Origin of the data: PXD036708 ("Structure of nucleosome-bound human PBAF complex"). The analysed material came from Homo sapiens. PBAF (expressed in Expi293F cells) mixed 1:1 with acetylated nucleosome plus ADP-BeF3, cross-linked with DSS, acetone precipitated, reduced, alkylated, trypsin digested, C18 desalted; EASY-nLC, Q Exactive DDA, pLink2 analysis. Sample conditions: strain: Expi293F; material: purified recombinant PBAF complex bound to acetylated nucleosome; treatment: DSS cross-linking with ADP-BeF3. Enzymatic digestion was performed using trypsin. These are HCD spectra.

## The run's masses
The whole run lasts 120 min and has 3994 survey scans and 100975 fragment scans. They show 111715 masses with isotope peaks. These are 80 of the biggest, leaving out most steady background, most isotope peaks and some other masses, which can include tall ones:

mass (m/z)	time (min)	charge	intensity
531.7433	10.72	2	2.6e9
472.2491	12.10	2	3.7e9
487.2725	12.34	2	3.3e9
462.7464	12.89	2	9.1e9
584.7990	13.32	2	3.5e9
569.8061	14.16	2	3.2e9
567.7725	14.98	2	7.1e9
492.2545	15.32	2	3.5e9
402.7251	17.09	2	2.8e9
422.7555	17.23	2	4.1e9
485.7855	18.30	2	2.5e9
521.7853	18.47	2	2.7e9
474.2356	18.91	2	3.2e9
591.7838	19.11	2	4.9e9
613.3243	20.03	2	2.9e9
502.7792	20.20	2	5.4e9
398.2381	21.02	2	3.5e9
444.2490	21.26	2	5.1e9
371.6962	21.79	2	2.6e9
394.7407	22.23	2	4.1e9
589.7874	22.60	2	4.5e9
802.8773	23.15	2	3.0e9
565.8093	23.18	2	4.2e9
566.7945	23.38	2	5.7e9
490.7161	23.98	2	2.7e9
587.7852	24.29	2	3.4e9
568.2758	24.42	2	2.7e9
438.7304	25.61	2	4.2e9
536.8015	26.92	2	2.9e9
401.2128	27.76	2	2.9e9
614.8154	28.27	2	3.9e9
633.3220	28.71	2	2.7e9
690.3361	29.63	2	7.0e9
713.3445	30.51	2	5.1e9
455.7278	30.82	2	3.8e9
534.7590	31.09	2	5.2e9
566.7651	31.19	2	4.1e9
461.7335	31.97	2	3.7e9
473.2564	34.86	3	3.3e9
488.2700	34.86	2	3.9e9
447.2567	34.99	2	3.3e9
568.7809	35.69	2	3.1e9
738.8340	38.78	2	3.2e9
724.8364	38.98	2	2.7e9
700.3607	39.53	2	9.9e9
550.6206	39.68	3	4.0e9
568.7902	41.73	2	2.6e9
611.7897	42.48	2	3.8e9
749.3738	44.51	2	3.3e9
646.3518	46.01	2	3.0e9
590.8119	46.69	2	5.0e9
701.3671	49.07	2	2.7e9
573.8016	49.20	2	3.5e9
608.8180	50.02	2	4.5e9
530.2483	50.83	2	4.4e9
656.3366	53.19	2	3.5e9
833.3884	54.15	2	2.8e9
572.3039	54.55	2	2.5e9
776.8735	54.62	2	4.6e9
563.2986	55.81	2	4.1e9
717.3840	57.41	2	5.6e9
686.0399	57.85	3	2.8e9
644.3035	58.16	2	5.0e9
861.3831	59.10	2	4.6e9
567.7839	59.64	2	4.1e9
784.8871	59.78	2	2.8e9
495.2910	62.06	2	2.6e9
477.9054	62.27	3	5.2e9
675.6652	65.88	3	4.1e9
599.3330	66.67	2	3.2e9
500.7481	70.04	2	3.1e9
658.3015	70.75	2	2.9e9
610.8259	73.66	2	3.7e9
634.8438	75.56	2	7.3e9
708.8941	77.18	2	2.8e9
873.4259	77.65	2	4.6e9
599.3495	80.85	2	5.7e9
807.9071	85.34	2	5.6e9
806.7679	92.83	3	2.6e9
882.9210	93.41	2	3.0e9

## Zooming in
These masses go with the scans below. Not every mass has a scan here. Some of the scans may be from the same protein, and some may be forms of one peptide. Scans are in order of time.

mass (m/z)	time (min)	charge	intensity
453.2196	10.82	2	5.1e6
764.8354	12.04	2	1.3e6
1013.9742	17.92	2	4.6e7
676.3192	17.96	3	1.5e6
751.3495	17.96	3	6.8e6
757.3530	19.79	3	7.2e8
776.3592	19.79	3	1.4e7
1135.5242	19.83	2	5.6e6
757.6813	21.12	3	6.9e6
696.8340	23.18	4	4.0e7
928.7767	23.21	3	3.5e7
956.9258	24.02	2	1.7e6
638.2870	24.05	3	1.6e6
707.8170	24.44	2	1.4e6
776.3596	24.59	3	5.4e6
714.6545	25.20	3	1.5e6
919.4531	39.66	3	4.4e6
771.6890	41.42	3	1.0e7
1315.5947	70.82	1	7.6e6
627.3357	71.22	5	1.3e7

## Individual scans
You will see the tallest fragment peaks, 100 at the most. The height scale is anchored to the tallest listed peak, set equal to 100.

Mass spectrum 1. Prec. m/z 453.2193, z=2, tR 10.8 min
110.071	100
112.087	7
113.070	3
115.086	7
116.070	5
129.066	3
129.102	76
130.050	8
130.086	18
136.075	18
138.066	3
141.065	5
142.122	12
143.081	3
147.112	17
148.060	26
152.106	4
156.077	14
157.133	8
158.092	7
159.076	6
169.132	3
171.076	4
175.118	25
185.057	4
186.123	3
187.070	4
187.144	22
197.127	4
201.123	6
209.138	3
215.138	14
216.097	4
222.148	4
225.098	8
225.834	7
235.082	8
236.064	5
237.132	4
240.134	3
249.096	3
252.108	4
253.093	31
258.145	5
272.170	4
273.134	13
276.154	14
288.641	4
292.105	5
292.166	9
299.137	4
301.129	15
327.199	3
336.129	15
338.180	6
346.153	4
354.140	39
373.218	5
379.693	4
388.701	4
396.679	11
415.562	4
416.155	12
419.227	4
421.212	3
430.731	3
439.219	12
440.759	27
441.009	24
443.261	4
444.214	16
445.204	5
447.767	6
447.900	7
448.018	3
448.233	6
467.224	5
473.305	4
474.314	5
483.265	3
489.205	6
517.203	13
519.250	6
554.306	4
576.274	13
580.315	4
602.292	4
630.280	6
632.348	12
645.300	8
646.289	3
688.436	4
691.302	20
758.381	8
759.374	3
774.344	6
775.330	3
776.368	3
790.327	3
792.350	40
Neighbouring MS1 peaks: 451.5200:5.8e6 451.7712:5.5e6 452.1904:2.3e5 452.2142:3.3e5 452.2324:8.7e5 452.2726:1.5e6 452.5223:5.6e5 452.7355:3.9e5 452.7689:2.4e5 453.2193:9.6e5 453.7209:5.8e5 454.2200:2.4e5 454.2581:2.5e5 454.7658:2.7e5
Match: ITDHYKE (prob. 99%)
From: PHD finger protein 10 (PHF10, Q8WUB8)
Interpreted peaks:
110.07: imm. H
130.05: y1-H2O
136.08: imm. Y
148.06: y1
187.14: a2
197.13: b2-H2O
215.14: b2
258.15: y2-H2O
276.15: y2
288.64: y4(2+)
336.13: int TDH-H2O
346.15: y5(2+)
354.14: int TDH
379.69: b6(2+)
396.68: y6(2+)
416.16: int DHY
421.21: y3-H2O
439.22: y3
444.21: precursor-H2O(2+)
467.22: b4
517.20: int TDHY
576.27: y4
602.29: a5
630.28: b5
691.30: y5
758.38: b6
774.34: y6-H2O
775.33: y6-NH3
792.35: y6

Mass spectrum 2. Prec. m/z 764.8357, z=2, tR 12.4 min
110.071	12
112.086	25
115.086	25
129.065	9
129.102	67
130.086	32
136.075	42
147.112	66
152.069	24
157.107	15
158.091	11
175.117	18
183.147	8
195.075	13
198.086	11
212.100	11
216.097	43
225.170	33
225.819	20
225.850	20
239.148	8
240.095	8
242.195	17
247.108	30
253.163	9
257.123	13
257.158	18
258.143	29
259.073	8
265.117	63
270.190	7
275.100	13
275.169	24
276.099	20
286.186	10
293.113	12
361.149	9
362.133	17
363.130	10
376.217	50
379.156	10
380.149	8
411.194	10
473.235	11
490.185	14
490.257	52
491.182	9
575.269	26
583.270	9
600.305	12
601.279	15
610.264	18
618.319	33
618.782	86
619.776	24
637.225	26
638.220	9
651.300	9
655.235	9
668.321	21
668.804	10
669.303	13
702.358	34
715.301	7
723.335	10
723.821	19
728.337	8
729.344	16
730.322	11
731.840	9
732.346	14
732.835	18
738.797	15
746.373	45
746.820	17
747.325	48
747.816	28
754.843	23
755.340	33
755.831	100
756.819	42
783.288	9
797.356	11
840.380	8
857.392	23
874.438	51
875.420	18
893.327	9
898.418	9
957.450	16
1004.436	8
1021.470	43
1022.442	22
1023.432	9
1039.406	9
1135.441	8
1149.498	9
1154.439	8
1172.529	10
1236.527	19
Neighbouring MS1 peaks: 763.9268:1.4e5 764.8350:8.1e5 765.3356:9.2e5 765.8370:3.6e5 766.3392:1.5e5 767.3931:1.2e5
Match: EYSQM(+15.99)QQQNTQK (prob. 99%)
From: PHD finger protein 10 (PHF10, Q8WUB8)
Interpreted peaks:
129.10: y1-H2O
130.09: y1-NH3
136.08: imm. Y
147.11: y1
198.09: int SQ-H2O
216.10: int SQ
257.12: int QQ
257.16: y2-H2O
258.14: y2-NH3
265.12: a2
275.10: b2-H2O
275.17: y2
276.10: int QM(+15.99)
293.11: b2
362.13: b3-H2O
363.13: int SQM(+15.99)
376.22: y3
380.15: b3
473.24: y4-NH3
490.19: b4-H2O
490.26: y4
491.18: b4-NH3
575.27: y9(2+)
600.31: y5-H2O
610.26: y10-NH3(2+)
618.32: y5
618.78: y10(2+)
637.23: b5-H2O
638.22: b5-NH3
655.24: b5
729.34: y6-NH3
732.84: precursor-CH4SO(2+)
746.37: y6
755.83: precursor-H2O(2+)
783.29: b6
857.39: y7-NH3
874.44: y7
893.33: b7-H2O
1004.44: y8-NH3
1021.47: y8
1039.41: b8
1135.44: b9-H2O

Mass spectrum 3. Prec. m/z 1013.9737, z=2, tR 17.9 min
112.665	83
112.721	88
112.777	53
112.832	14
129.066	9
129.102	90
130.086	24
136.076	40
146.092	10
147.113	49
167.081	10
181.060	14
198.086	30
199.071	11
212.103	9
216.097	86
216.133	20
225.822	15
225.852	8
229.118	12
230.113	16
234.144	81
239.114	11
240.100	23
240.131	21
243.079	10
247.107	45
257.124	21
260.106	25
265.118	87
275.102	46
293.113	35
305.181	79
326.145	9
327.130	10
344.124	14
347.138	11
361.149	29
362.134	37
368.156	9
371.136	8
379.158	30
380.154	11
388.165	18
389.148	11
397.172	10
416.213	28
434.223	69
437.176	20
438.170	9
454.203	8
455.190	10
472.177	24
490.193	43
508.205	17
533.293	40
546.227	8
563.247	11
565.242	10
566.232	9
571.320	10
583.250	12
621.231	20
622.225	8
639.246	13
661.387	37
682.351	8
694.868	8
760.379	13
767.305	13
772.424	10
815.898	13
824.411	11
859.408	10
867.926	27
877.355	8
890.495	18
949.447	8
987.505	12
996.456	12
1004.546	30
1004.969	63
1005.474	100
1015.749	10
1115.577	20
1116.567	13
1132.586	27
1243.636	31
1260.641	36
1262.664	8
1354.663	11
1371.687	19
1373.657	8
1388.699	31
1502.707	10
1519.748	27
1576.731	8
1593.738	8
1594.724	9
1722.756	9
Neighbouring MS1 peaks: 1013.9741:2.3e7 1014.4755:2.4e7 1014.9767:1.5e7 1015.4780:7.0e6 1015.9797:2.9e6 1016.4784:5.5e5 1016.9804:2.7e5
Against scan 2, the neutral mass is about 498.28 Da heavier. Recurring here: scan 2's b2 and y1. Shifted by that mass, divided by the ion's charge: scan 2's y8 to 1519.75 (y13 here), y9(2+) to 824.41 (y14(2+) here), y10(2+) to 867.93 (y15(2+) here).
Match: EYSQMQQQNTQKVEASK (prob. 99%)
From: PHD finger protein 10 (PHF10, Q8WUB8)
Interpreted peaks:
129.10: y1-H2O
130.09: y1-NH3
136.08: imm. Y
147.11: y1
198.09: int SQ-H2O
212.10: int TQ-H2O
216.10: int SQ
216.13: y2-H2O
229.12: int VE
230.11: int TQ
234.14: y2
257.12: int QQ
260.11: int QM
265.12: a2
275.10: b2-H2O
293.11: b2
305.18: y3
347.14: int SQM
361.15: int YSQ-H2O
362.13: b3-H2O
379.16: int YSQ
388.17: int QMQ
416.21: y4-H2O
434.22: y4
490.19: b4-H2O
508.21: b4
533.29: y5
621.23: b5-H2O
622.23: b5-NH3
639.25: b5
661.39: y6
694.87: y12(2+)
760.38: y13(2+)
767.31: b6
772.42: y7-NH3
815.90: y14-NH3(2+)
824.41: y14(2+)
859.41: y15-NH3(2+)
867.93: y15(2+)
877.36: b7-H2O
890.50: y8
949.45: y16(2+)
987.51: y9-NH3
1004.55: y9
1004.97: precursor-H2O(2+)
1005.47: precursor-NH3(2+)
1115.58: y10-NH3
1132.59: y10
1243.64: y11-NH3
1260.64: y11
1371.69: y12-NH3
1388.70: y12
1502.71: y13-NH3
1519.75: y13
1576.73: b13-NH3
1593.74: b13
1722.76: b14

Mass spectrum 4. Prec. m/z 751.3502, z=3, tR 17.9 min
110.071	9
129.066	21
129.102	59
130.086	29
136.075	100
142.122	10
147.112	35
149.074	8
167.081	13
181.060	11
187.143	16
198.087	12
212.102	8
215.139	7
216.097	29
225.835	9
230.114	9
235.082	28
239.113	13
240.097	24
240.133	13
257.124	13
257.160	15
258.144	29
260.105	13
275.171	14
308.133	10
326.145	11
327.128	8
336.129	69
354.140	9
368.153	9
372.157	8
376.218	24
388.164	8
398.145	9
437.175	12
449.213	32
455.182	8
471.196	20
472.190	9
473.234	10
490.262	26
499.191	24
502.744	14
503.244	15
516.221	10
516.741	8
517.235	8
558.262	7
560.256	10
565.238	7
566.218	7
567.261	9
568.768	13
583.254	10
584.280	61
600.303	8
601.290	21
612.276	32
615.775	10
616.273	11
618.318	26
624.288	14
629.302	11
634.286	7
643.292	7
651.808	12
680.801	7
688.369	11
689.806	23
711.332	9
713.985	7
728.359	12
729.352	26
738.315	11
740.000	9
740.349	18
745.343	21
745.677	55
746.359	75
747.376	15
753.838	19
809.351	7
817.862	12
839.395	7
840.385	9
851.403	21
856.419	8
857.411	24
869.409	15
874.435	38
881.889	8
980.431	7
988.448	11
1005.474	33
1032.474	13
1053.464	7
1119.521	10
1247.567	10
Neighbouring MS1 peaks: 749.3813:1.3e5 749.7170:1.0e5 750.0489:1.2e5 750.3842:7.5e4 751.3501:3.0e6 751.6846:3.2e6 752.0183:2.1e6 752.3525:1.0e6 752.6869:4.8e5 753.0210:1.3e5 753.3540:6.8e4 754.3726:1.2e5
Compared with scan 2, this peptide measures about 723.37 Da heavier. Recurring here: that scan's y1, y2, y3, y4, y5 and y7.
Match: ITD(-18.01)HYKEYSQMQQQNTQK (prob. 75%) / IT(-18.01)DHYKEYSQMQQQNTQK (prob. 10%)
Localization is not certain.
From: PHD finger protein 10 (PHF10, Q8WUB8)
Interpreted peaks for the first candidate:
110.07: imm. H
129.10: y1-H2O
130.09: y1-NH3
136.08: imm. Y
147.11: y1
187.14: a2
198.09: int SQ-H2O
212.10: int TQ-H2O
215.14: b2
216.10: int SQ
230.11: int TQ
235.08: int D(-18.01)H
257.12: int QQ
257.16: y2-H2O
258.14: y2-NH3
260.11: int QM
275.17: y2
336.13: int TD(-18.01)H
376.22: y3
388.16: int QMQ
398.15: int D(-18.01)HY
449.21: b4
473.23: y4-NH3
490.26: y4
499.19: int TD(-18.01)HY
503.24: y8(2+)
516.22: int QMQQ
516.74: b8(2+)
558.26: y9-H2O(2+)
560.26: b9(2+)
584.28: a5
600.30: y5-H2O
601.29: y5-NH3
612.28: b5
615.78: b10-NH3(2+)
616.27: b10-NH3(2+)+i
618.32: y5
624.29: b10(2+)
680.80: b11-H2O(2+)
689.81: b11(2+)
728.36: y6-H2O
729.35: y6-NH3
745.34: precursor-H2O(3+)
745.68: precursor-NH3(3+)
753.84: b12(2+)
809.35: b13-NH3(2+)
817.86: b13(2+)
851.40: b7-H2O
856.42: y7-H2O
857.41: y7-NH3
869.41: b7
874.44: y7
881.89: b14(2+)
980.43: b16-H2O(2+)
988.45: y8-NH3
1005.47: y8
1032.47: b8
1053.46: b17(2+)
1247.57: b10

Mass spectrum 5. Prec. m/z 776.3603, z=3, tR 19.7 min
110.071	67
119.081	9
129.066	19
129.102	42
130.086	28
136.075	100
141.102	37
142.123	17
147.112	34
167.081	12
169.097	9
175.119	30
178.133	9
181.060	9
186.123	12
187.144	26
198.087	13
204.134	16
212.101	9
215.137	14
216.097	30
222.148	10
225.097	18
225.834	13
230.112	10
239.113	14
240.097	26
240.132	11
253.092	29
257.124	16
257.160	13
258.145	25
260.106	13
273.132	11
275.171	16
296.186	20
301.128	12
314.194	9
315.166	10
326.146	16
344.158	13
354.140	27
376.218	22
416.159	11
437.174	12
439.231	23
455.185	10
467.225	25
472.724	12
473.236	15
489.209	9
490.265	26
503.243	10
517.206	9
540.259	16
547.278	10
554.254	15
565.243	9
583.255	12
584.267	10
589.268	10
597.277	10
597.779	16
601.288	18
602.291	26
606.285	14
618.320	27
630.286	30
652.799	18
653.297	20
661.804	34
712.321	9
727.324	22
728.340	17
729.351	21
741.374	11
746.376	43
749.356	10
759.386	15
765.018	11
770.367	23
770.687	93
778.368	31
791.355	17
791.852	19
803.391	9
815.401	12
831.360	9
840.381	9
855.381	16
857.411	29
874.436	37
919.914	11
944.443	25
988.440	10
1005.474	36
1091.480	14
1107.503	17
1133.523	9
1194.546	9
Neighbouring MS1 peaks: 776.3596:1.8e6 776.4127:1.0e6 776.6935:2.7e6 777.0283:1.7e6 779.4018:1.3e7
Against scan 1, the neutral mass is about 1421.64 Da heavier. Recurring here: scan 1's b2, b4 and b5.
Match: ITDHYK(+57.02)EYSQMQQQNTQK (prob. 70%)
From: PHD finger protein 10 (PHF10, Q8WUB8), if the peptide is right
Interpreted peaks:
110.07: imm. H
129.10: y1-H2O
130.09: y1-NH3
136.08: imm. Y
147.11: y1
187.14: a2
198.09: int SQ-H2O
212.10: int TQ-H2O
215.14: b2
216.10: int SQ
225.10: int DH-CO
230.11: int TQ
253.09: int DH
257.12: int QQ
257.16: y2-H2O
258.15: y2-NH3
260.11: int QM
273.13: int HY-CO
275.17: y2
301.13: int HY
315.17: int K(+57.02)E
326.15: int QNT-H2O
344.16: int QNT
354.14: int TDH
376.22: y3
439.23: a4
467.23: b4
472.72: b7(2+)
473.24: y4-NH3
490.27: y4
503.24: y8(2+)
517.21: int TDHY
554.25: b8(2+)
589.27: b9-NH3(2+)
597.78: b9(2+)
601.29: y5-NH3
602.29: a5
618.32: y5
630.29: b5
652.80: b10-H2O(2+)
653.30: b10-NH3(2+)
661.80: b10(2+)
727.32: b11(2+)
729.35: y6-NH3
746.38: y6
770.37: precursor-H2O(3+)
770.69: precursor-NH3(3+)
791.36: b12(2+)
791.85: b12(2+)+i
815.40: b6
840.38: y13-H2O(2+)
855.38: b13(2+)
857.41: y7-NH3
874.44: y7
944.44: b7
988.44: y8-NH3
1005.47: y8
1107.50: b8
1133.52: y9
1194.55: b9

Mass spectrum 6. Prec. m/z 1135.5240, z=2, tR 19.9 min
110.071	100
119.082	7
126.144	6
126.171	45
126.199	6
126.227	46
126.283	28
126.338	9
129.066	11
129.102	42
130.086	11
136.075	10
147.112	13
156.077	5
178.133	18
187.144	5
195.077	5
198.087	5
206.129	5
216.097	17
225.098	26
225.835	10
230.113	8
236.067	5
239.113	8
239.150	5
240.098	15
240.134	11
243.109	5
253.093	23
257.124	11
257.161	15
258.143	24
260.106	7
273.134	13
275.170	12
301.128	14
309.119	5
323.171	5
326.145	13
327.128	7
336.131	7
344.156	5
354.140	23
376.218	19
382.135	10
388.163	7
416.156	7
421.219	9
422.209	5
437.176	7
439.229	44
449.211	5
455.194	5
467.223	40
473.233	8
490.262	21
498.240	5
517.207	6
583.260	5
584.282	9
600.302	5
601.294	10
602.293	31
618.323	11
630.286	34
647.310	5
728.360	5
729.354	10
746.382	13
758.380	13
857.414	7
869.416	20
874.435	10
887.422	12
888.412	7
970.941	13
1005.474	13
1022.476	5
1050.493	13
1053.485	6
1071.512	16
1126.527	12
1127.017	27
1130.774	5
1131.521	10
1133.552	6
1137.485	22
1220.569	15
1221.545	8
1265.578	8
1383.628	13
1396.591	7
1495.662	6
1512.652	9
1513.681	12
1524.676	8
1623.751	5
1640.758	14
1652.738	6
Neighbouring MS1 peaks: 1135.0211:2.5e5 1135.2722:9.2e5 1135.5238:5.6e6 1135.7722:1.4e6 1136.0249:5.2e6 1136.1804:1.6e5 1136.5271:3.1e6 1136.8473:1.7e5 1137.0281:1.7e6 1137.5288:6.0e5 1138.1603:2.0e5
Relative to scan 1, the neutral mass is about 1364.61 Da heavier. Recurring here: that scan's b4, b5 and b6. Shifted by that mass, divided by the ion's charge: scan 1's y2 to 1640.76 (y13 here), y4(2+) to 970.94 (y15(2+) here).
Match: ITDHYKEYSQMQQQNTQK (prob. 99%)
From: PHD finger protein 10 (PHF10, Q8WUB8)
Interpreted peaks:
110.07: imm. H
129.10: y1-H2O
130.09: y1-NH3
136.08: imm. Y
147.11: y1
187.14: a2
198.09: int SQ-H2O
216.10: int SQ
225.10: int DH-CO
230.11: int TQ
243.11: int QN
253.09: int DH
257.12: int QQ
257.16: y2-H2O
258.14: y2-NH3
260.11: int QM
273.13: int HY-CO
275.17: y2
301.13: int HY
326.15: int QNT-H2O
336.13: int TDH-H2O
344.16: int QNT
354.14: int TDH
376.22: y3
388.16: int QMQ
416.16: int DHY
439.23: a4
449.21: b4-H2O
467.22: b4
473.23: y4-NH3
490.26: y4
600.30: y5-H2O
601.29: y5-NH3
602.29: a5
618.32: y5
630.29: b5
728.36: y6-H2O
729.35: y6-NH3
746.38: y6
758.38: b6
857.41: y7-NH3
869.42: b7-H2O
874.44: y7
887.42: b7
970.94: y15(2+)
1005.47: y8
1050.49: b8
1126.53: precursor-H2O(2+)
1127.02: precursor-NH3(2+)
1220.57: y10
1265.58: b10
1383.63: y11
1524.68: b12
1623.75: y13-NH3
1640.76: y13
1652.74: b13

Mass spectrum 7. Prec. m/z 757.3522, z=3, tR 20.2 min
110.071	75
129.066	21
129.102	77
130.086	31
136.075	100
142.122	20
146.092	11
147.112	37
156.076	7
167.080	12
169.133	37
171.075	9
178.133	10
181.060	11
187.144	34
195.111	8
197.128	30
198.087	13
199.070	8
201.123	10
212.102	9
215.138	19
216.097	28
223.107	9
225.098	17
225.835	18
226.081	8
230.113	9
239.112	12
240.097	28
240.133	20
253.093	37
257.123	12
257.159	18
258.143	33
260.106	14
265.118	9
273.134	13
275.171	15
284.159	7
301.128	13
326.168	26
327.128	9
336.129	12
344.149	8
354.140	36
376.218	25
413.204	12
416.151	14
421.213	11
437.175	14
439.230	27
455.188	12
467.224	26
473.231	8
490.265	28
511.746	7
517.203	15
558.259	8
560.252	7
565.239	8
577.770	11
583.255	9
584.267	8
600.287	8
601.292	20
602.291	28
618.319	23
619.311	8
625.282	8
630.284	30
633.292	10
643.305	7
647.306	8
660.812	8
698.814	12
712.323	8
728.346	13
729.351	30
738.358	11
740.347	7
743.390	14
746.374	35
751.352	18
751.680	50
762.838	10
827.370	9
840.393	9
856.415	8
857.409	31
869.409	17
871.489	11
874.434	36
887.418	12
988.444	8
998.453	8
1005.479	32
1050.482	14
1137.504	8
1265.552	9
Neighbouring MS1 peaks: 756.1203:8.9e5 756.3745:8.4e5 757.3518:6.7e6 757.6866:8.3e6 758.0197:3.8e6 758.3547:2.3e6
Same neutral mass as scan 6, at another charge and at about the same time. Recurring here: that scan's y1, y2, y3, y4, y5, y6, y7 and y8.
Match: ITDHYKEYSQMQQQNTQK (prob. 99%)
From: PHD finger protein 10 (PHF10, Q8WUB8)
Interpreted peaks:
110.07: imm. H
129.10: y1-H2O
130.09: y1-NH3
136.08: imm. Y
147.11: y1
187.14: a2
197.13: b2-H2O
198.09: int SQ-H2O
212.10: int TQ-H2O
215.14: b2
216.10: int SQ
225.10: int DH-CO
230.11: int TQ
253.09: int DH
257.12: int QQ
257.16: y2-H2O
258.14: y2-NH3
260.11: int QM
273.13: int HY-CO
275.17: y2
301.13: int HY
336.13: int TDH-H2O
354.14: int TDH
376.22: y3
439.23: a4
467.22: b4
473.23: y4-NH3
490.27: y4
517.20: int TDHY
558.26: y9-H2O(2+)
560.25: b9-H2O(2+)
584.27: int YKEY
601.29: y5-NH3
602.29: a5
618.32: y5
630.28: b5
633.29: b10(2+)
698.81: b11(2+)
729.35: y6-NH3
746.37: y6
751.35: precursor-H2O(3+)
751.68: precursor-NH3(3+)
762.84: b12(2+)
856.42: y7-H2O
857.41: y7-NH3
869.41: b7-H2O
874.43: y7
887.42: b7
988.44: y8-NH3
998.45: b16(2+)
1005.48: y8
1050.48: b8
1137.50: b9

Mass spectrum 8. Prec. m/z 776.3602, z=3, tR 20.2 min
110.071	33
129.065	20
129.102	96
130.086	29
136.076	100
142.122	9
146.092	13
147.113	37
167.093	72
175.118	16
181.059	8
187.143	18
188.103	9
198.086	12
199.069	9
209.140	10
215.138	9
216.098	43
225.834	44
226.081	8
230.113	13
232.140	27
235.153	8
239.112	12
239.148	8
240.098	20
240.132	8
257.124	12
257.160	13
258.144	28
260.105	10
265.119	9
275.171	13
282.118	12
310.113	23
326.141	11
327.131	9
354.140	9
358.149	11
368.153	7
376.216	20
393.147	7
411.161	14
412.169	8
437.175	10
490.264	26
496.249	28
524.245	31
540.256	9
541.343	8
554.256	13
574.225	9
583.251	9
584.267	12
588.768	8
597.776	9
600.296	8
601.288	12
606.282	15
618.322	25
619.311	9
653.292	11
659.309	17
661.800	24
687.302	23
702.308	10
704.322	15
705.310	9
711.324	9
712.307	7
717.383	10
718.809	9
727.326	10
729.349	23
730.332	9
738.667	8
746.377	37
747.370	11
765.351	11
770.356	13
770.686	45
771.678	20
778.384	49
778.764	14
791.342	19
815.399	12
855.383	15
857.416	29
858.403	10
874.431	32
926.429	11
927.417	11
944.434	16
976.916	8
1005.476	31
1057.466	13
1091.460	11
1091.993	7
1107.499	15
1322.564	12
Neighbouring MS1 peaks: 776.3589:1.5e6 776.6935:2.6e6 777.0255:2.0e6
Match: ITDH(+57.02)YKEYSQMQQQNTQK (prob. 45%) / (+57.02)-ITDHYKEYSQMQQQNTQK (prob. 15%) / ITD(+57.02)HYKEYSQMQQQNTQK (prob. 15%)
Localization is not certain.
From: PHD finger protein 10 (PHF10, Q8WUB8), if the peptide is right
Interpreted peaks for the first candidate:
110.07: imm. H
129.10: y1-H2O
130.09: y1-NH3
136.08: imm. Y
147.11: y1
187.14: a2
188.10: int SQ-CO
198.09: int SQ-H2O
215.14: b2
216.10: int SQ
230.11: int TQ
257.12: int QQ
257.16: y2-H2O
258.14: y2-NH3
260.11: int QM
275.17: y2
282.12: int DH(+57.02)-CO
310.11: int DH(+57.02)
358.15: int H(+57.02)Y
376.22: y3
393.15: int TDH(+57.02)-H2O
411.16: int TDH(+57.02)
490.26: y4
496.25: a4
524.25: b4
554.26: b8(2+)
574.23: int TDH(+57.02)Y
584.27: int YKEY
588.77: b9-H2O(2+)
597.78: b9(2+)
601.29: y5-NH3
618.32: y5
653.29: b10-NH3(2+)
659.31: a5
661.80: b10(2+)
687.30: b5
718.81: b11-NH3(2+)
727.33: b11(2+)
729.35: y6-NH3
738.67: y17(3+)
746.38: y6
770.36: precursor-H2O(3+)
770.69: precursor-NH3(3+)
791.34: b12(2+)
815.40: b6
855.38: b13(2+)
857.42: y7-NH3
874.43: y7
926.43: b7-H2O
927.42: b7-NH3
944.43: b7
1005.48: y8
1107.50: b8

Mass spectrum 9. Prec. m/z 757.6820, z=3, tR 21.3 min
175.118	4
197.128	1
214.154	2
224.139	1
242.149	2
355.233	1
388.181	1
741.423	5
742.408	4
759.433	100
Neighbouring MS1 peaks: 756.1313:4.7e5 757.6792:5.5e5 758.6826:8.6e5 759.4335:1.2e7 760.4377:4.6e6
Match: no peptide assigned

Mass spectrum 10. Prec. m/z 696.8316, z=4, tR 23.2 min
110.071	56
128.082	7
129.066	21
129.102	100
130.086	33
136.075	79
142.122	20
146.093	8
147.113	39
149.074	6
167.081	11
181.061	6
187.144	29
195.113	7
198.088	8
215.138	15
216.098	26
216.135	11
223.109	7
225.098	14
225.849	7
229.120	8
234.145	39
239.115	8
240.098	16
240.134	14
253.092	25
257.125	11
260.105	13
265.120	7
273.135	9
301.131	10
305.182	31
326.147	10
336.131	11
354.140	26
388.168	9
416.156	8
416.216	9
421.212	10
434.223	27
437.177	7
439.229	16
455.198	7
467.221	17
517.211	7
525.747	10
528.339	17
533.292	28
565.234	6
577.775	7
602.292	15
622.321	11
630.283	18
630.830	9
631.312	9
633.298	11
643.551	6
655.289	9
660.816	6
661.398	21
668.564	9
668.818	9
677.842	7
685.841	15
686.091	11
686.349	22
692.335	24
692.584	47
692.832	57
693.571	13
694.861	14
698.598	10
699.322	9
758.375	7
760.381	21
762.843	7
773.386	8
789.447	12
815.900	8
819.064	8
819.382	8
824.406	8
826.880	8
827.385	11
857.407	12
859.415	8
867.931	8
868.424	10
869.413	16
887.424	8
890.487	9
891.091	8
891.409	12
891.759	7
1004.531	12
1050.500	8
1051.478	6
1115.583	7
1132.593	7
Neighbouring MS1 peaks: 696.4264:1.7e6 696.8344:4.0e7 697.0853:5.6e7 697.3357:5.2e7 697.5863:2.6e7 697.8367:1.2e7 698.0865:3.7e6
Compared with scan 7, the neutral mass is about 514.26 Da heavier. Recurring here: that scan's b2, b4, b5, b7, b8, b10(2+), b12(2+) and y1. Moved by the same mass: scan 7's y2 to 789.45 (y7 here), y3 to 890.49 (y8 here), y4 to 1004.53 (y9 here), y5 to 1132.59 (y10 here).
Match: ITDHYKEYSQMQQQNTQKVEASK (prob. 99%)
From: PHD finger protein 10 (PHF10, Q8WUB8)
Interpreted peaks:
110.07: imm. H
129.10: y1-H2O
130.09: y1-NH3
136.08: imm. Y
147.11: y1
187.14: a2
198.09: int SQ-H2O
215.14: b2
216.10: int SQ
216.14: y2-H2O
225.10: int DH-CO
229.12: int VE
234.15: y2
253.09: int DH
257.13: int QQ
260.11: int QM
273.14: int HY-CO
301.13: int HY
305.18: y3
336.13: int TDH-H2O
354.14: int TDH
388.17: int QMQ
416.16: int DHY
416.22: y4-H2O
434.22: y4
439.23: a4
467.22: b4
525.75: b8(2+)
533.29: y5
602.29: a5
622.32: y11-NH3(2+)
630.28: b5
630.83: y11(2+)
633.30: b10(2+)
661.40: y6
668.56: y22(4+)
668.82: y22(4+)+i
686.35: y12-NH3(2+)
692.34: precursor-H2O(4+)
692.58: precursor-NH3(4+)
692.83: precursor-NH3(4+)+i
694.86: y12(2+)
758.38: b6
760.38: y13(2+)
762.84: b12(2+)
773.39: y19(3+)
789.45: y7
815.90: y14-NH3(2+)
819.06: y20(3+)
824.41: y14(2+)
826.88: b13(2+)
827.39: b20(3+)
857.41: y21(3+)
859.42: y15-NH3(2+)
867.93: y15(2+)
869.41: b7-H2O
887.42: b7
890.49: y8
891.09: y22(3+)
1004.53: y9
1050.50: b8
1115.58: y10-NH3
1132.59: y10

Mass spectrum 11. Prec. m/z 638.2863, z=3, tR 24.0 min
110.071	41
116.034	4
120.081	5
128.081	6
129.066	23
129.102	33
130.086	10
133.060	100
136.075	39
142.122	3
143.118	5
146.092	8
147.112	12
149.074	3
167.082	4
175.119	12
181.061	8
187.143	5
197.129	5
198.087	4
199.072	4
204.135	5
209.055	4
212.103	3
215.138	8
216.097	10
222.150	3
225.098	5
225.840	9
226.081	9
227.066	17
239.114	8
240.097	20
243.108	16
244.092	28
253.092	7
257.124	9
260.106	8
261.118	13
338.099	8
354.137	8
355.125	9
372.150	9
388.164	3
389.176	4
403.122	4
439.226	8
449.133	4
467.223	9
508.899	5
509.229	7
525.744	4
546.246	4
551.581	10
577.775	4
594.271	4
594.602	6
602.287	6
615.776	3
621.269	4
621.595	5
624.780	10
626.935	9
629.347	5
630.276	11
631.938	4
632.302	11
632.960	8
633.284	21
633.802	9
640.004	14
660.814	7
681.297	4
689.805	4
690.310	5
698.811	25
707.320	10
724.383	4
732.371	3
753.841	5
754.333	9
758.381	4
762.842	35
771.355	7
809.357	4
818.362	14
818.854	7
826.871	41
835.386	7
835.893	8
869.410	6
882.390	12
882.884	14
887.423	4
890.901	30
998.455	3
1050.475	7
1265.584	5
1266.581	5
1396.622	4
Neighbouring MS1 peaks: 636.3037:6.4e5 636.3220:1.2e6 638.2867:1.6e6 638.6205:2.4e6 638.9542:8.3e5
Relative to scan 6, the neutral mass is about 357.20 Da lighter. The peaks in common include scan 6's b4, b5, b6, b7, b8 and b10. Moved by the same mass: scan 6's y4 to 133.06 (y1 here), y5 to 261.12 (y2 here), y6 to 389.18 (y3 here).
Match: ITDHYKEYSQMQQQN (prob. 99%)
From: PHD finger protein 10 (PHF10, Q8WUB8)
Interpreted peaks:
110.07: imm. H
116.03: y1-NH3
133.06: y1
136.08: imm. Y
187.14: a2
197.13: b2-H2O
198.09: int SQ-H2O
215.14: b2
216.10: int SQ
225.10: int DH-CO
243.11: y2-H2O
244.09: y2-NH3
253.09: int DH
257.12: int QQ
260.11: int QM
261.12: y2
354.14: int TDH
372.15: y3-NH3
388.16: int QMQ
389.18: y3
439.23: a4
467.22: b4
525.74: b8(2+)
602.29: a5
624.78: b10-NH3(2+)
630.28: b5
633.28: b10(2+)
689.81: b11-H2O(2+)
690.31: b11-H2O(2+)+i
698.81: b11(2+)
753.84: b12-H2O(2+)
754.33: b12-NH3(2+)
758.38: b6
762.84: b12(2+)
818.36: b13-NH3(2+)
826.87: b13(2+)
869.41: b7-H2O
882.39: b14-NH3(2+)
887.42: b7
890.90: b14(2+)
1050.48: b8
1265.58: b10
1266.58: b10+i
1396.62: b11

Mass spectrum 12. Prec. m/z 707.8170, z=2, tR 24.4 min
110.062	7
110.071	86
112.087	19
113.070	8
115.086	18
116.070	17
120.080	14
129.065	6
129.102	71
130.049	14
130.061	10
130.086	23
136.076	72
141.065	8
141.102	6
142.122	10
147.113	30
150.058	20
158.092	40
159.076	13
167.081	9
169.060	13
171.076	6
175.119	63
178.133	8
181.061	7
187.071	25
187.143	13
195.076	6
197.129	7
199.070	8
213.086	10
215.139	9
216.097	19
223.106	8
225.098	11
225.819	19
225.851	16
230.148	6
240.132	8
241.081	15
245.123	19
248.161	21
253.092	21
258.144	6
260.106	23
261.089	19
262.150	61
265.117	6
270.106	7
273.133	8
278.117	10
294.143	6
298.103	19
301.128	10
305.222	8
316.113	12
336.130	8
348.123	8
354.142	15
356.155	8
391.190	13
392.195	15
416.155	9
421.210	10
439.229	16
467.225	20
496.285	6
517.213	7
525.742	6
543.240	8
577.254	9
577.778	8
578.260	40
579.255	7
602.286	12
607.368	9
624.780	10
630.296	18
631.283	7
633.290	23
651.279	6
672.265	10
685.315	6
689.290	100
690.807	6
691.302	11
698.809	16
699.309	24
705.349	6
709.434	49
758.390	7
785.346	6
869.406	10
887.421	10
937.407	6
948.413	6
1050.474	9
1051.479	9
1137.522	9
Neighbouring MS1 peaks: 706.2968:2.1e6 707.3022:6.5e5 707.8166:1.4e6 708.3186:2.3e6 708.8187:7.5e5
Compared with scan 11, this peptide measures about 498.22 Da lighter. Recurring here: that scan's b2, b4, b6, b7, b8, b8(2+) and b10(2+).
Match: ITDHYKEYSQM (prob. 99%)
From: PHD finger protein 10 (PHF10, Q8WUB8)
Interpreted peaks:
110.07: imm. H
136.08: imm. Y
150.06: y1
187.14: a2
197.13: b2-H2O
215.14: b2
260.11: y2-H2O
261.09: y2-NH3
278.12: y2
336.13: int TDH-H2O
348.12: y3-NH3
354.14: int TDH
416.16: int DHY
421.21: int YKE
439.23: a4
467.23: b4
525.74: b8(2+)
543.24: y8(2+)
624.78: b10-NH3(2+)
630.30: b5
633.29: b10(2+)
651.28: y10(2+)
698.81: precursor-H2O(2+)
699.31: precursor-NH3(2+)
758.39: b6
785.35: y6
869.41: b7-H2O
887.42: b7
948.41: y7
1050.47: b8
1051.48: b8+i
1137.52: b9

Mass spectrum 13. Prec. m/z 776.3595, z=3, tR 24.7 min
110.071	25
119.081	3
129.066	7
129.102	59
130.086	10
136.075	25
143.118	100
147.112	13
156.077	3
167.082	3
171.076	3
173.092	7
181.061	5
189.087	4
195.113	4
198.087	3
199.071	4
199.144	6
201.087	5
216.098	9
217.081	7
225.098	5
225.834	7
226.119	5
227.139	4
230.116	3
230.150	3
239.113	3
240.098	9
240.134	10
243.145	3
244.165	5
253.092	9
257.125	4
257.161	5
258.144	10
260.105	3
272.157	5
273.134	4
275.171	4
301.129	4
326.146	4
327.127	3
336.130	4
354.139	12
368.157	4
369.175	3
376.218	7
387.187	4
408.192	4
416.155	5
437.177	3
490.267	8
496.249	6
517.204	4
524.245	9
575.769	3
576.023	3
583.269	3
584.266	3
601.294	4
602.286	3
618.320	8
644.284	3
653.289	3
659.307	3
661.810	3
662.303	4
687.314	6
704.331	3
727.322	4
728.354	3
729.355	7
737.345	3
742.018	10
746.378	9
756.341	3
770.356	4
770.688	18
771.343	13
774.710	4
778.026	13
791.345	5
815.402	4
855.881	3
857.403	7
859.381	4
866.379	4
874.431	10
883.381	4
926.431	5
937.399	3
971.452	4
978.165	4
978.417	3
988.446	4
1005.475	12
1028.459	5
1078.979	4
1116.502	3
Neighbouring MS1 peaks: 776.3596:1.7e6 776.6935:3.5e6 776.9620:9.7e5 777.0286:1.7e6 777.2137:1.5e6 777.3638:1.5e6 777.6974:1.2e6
Relative to scan 7, this peptide measures about 57.02 Da heavier. The peaks in common include scan 7's y1, y2, y3, y4, y5, y6, y7 and y8. Moved by the same mass, divided by the ion's charge: scan 7's b2 to 272.16, b4 to 524.25, b5 to 687.31, b10(2+) to 661.81, b11(2+) to 727.32.
Match: (+57.02)-ITDHYKEYSQMQQQNTQK (prob. 85%)
From: PHD finger protein 10 (PHF10, Q8WUB8)
Interpreted peaks:
110.07: imm. H
129.10: y1-H2O
130.09: y1-NH3
136.08: imm. Y
143.12: a1
147.11: y1
189.09: int TD-CO
198.09: int SQ-H2O
199.07: int TD-H2O
216.10: int SQ
217.08: int TD
225.10: int DH-CO
244.17: a2
253.09: int DH
257.13: int QQ
257.16: y2-H2O
258.14: y2-NH3
260.11: int QM
272.16: b2
273.13: int HY-CO
275.17: y2
301.13: int HY
336.13: int TDH-H2O
354.14: int TDH
369.18: b3-H2O
376.22: y3
387.19: b3
416.16: int DHY
490.27: y4
496.25: a4
517.20: int TDHY
524.25: b4
584.27: int YKEY
601.29: y5-NH3
618.32: y5
653.29: b10-NH3(2+)
661.81: b10(2+)
687.31: b5
727.32: b11(2+)
729.36: y6-NH3
746.38: y6
770.36: precursor-H2O(3+)
770.69: precursor-NH3(3+)
791.35: b12(2+)
815.40: b6
857.40: y7-NH3
874.43: y7
926.43: b7-H2O
988.45: y8-NH3
1005.48: y8
1028.46: y16(2+)
1078.98: y17(2+)
1116.50: y9-NH3

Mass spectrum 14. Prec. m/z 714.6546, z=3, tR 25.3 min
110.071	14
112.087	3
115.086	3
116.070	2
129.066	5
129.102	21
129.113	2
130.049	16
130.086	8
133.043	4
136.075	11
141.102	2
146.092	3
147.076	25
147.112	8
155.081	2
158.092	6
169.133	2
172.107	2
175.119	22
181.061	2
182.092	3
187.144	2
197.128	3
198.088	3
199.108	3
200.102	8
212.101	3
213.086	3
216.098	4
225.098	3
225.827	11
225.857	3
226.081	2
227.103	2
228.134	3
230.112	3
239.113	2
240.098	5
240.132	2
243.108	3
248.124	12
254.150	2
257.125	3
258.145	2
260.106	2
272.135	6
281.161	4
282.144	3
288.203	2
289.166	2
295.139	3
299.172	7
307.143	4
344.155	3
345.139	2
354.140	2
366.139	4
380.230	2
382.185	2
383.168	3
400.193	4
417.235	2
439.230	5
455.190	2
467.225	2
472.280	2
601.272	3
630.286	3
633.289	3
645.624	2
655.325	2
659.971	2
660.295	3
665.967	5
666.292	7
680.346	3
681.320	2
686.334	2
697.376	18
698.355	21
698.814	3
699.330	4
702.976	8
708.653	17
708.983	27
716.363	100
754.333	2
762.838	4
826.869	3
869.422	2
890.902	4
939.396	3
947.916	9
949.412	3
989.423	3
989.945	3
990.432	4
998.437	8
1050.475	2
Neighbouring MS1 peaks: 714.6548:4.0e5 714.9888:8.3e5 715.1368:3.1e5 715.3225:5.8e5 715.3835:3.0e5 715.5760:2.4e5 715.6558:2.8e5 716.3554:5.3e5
Against scan 6, this peptide measures about 128.09 Da lighter. Shared peaks include scan 6's b4, b5 and b8. Shifted by that mass: that scan's y2 to 147.08 (y1 here), y3 to 248.12 (y2 here).
Match: ITDHYKEYSQMQQQNTQ (prob. 99%)
From: PHD finger protein 10 (PHF10, Q8WUB8)
Interpreted peaks:
110.07: imm. H
129.07: y1-H2O
130.05: y1-NH3
136.08: imm. Y
147.08: y1
187.14: a2
197.13: b2-H2O
230.11: y2-H2O
248.12: y2
344.16: y3-H2O
345.14: y3-NH3
354.14: int TDH
439.23: a4
467.23: b4
630.29: b5
633.29: b10(2+)
698.81: b11(2+)
708.65: precursor-H2O(3+)
708.98: precursor-NH3(3+)
754.33: b12-NH3(2+)
762.84: b12(2+)
826.87: b13(2+)
869.42: b7-H2O
890.90: b14(2+)
939.40: b15-NH3(2+)
947.92: b15(2+)
989.42: b16-H2O(2+)
989.95: b16-NH3(2+)
998.44: b16(2+)
1050.48: b8

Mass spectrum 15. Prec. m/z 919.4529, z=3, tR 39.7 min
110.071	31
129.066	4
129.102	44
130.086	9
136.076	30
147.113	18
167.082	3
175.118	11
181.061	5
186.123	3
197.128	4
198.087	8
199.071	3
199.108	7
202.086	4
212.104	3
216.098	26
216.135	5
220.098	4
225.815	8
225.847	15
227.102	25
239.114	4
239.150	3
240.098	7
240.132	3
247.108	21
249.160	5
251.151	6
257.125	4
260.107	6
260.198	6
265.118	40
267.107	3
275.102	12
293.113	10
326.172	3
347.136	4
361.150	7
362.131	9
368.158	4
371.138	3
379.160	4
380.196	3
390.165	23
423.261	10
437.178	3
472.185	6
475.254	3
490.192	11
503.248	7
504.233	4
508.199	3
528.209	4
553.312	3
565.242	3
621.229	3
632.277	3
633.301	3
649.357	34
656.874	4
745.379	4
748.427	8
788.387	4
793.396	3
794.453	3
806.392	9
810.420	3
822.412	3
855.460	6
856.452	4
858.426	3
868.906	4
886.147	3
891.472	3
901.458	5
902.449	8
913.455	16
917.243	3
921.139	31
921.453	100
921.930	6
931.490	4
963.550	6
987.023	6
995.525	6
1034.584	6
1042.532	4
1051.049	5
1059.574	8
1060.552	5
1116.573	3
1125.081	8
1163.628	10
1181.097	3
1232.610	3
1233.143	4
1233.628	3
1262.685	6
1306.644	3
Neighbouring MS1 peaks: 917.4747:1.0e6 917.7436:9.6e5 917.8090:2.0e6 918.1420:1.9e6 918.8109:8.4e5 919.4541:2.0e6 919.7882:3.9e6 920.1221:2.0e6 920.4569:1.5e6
Against scan 3, the neutral mass is about 729.40 Da heavier. The peaks in common include that scan's b2, b4 and y1. Shifted by that mass, divided by the ion's charge: that scan's y2 to 963.55 (y8 here), y3 to 1034.58 (y9 here), y4 to 1163.63 (y10 here), y5 to 1262.69 (y11 here), y12(2+) to 1059.57 (y18(2+) here).
Match: EYSQMQQQNTQKVEASKVPEYIK (prob. 99%)
From: PHD finger protein 10 (PHF10, Q8WUB8)
Interpreted peaks:
129.10: y1-H2O
130.09: y1-NH3
136.08: imm. Y
147.11: y1
260.20: y2
265.12: a2
275.10: b2-H2O
293.11: b2
326.17: int VPE
347.14: int SQM
361.15: int YSQ-H2O
362.13: b3-H2O
379.16: int YSQ
390.17: int PEY
423.26: y3
490.19: b4-H2O
503.25: int PEYI
508.20: b4
621.23: b5-H2O
649.36: y5
748.43: y6
913.46: precursor-H2O(3+)
931.49: y16(2+)
963.55: y8
987.02: y17-NH3(2+)
995.53: y17(2+)
1034.58: y9
1051.05: y18-NH3(2+)
1059.57: y18(2+)
1116.57: y19-NH3(2+)
1125.08: y19(2+)
1163.63: y10
1232.61: y21(2+)
1262.69: y11

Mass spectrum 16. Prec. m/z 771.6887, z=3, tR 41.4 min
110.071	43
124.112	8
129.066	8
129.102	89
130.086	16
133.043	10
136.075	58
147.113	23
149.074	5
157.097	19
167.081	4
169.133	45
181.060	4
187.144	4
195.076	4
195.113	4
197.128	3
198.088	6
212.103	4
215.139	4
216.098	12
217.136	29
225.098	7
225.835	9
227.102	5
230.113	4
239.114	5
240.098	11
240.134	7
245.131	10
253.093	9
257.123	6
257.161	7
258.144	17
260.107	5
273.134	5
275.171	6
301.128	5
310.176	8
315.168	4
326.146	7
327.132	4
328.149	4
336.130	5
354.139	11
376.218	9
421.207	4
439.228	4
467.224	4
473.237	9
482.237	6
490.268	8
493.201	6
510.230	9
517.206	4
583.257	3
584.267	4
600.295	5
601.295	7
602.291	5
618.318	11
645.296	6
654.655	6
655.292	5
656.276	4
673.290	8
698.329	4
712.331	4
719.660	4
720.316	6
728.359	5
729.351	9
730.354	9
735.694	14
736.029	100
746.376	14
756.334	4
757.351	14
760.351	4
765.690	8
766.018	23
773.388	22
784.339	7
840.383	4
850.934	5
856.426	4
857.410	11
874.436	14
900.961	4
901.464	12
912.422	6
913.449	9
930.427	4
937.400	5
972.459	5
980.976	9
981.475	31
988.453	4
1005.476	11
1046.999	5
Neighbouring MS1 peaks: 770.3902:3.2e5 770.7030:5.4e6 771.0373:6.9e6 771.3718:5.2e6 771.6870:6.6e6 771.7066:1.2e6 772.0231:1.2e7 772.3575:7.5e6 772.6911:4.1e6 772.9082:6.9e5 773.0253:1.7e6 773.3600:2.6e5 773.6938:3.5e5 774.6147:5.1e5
Compared with scan 13, the neutral mass is about 14.01 Da lighter. Shared peaks include that scan's y1, y2, y3, y5, y6, y7 and y8. Shifted by that mass, divided by the ion's charge: that scan's b2 to 258.14, b4 to 510.23, b5 to 673.29, b11(2+) to 720.32, b12(2+) to 784.34.
Match: (+43.01)-ITDHYKEYSQMQQQNTQK (prob. 80%)
From: PHD finger protein 10 (PHF10, Q8WUB8), if the peptide is right
Interpreted peaks:
110.07: imm. H
129.10: a1
130.09: y1-NH3
136.08: imm. Y
147.11: y1
157.10: b1
198.09: int SQ-H2O
212.10: int TQ-H2O
216.10: int SQ
225.10: int DH-CO
230.11: int TQ
240.13: b2-H2O
253.09: int DH
257.12: int QQ
257.16: y2-H2O
258.14: b2
260.11: int QM
273.13: int HY-CO
275.17: y2
301.13: int HY
328.15: b5-H2O(2+)
336.13: int TDH-H2O
354.14: int TDH
376.22: y3
421.21: int YKE
473.24: y4-NH3
482.24: a4
510.23: b4
517.21: int TDHY
584.27: int YKEY
601.30: y5-NH3
618.32: y5
645.30: a5
673.29: b5
719.66: y17(3+)
720.32: b11(2+)
728.36: y6-H2O
729.35: y6-NH3
746.38: y6
765.69: precursor-H2O(3+)
766.02: precursor-NH3(3+)
784.34: b12(2+)
856.43: y7-H2O
857.41: y7-NH3
874.44: y7
930.43: b7
988.45: y8-NH3
1005.48: y8

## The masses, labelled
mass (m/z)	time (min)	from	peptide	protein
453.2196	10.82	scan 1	ITDHYKE	PHF10
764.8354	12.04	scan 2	EYSQM(+15.99)QQQNTQK	PHF10
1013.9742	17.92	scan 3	EYSQMQQQNTQKVEASK	PHF10
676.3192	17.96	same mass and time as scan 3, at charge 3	EYSQMQQQNTQKVEASK	PHF10
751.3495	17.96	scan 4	ITD(-18.01)HYKEYSQMQQQNTQK (site uncertain)	PHF10
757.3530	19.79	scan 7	ITDHYKEYSQMQQQNTQK	PHF10
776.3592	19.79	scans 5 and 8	ITDHYK(+57.02)EYSQMQQQNTQK (uncertain)	PHF10, if the peptide is right
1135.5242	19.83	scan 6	ITDHYKEYSQMQQQNTQK	PHF10
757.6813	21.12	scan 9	not assigned	-
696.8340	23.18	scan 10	ITDHYKEYSQMQQQNTQKVEASK	PHF10
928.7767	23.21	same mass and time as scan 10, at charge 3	ITDHYKEYSQMQQQNTQKVEASK	PHF10
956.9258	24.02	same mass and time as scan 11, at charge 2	ITDHYKEYSQMQQQN	PHF10
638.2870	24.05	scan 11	ITDHYKEYSQMQQQN	PHF10
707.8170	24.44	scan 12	ITDHYKEYSQM	PHF10
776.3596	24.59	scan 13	(+57.02)-ITDHYKEYSQMQQQNTQK	PHF10
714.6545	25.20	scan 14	ITDHYKEYSQMQQQNTQ	PHF10
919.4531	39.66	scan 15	EYSQMQQQNTQKVEASKVPEYIK	PHF10
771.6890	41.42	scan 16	(+43.01)-ITDHYKEYSQMQQQNTQK (uncertain)	PHF10, if the peptide is right
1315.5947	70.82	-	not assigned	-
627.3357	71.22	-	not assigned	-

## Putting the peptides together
- Scans 1, 2, 3, 4, 6, 7, 10, 11, 12, 13, 14 and 15: 9 peptides of PHD finger protein 10 (PHF10, Q8WUB8). These scans cover residues 173-201 of its 498 residues. Scans 5, 8 and 16 may belong here too.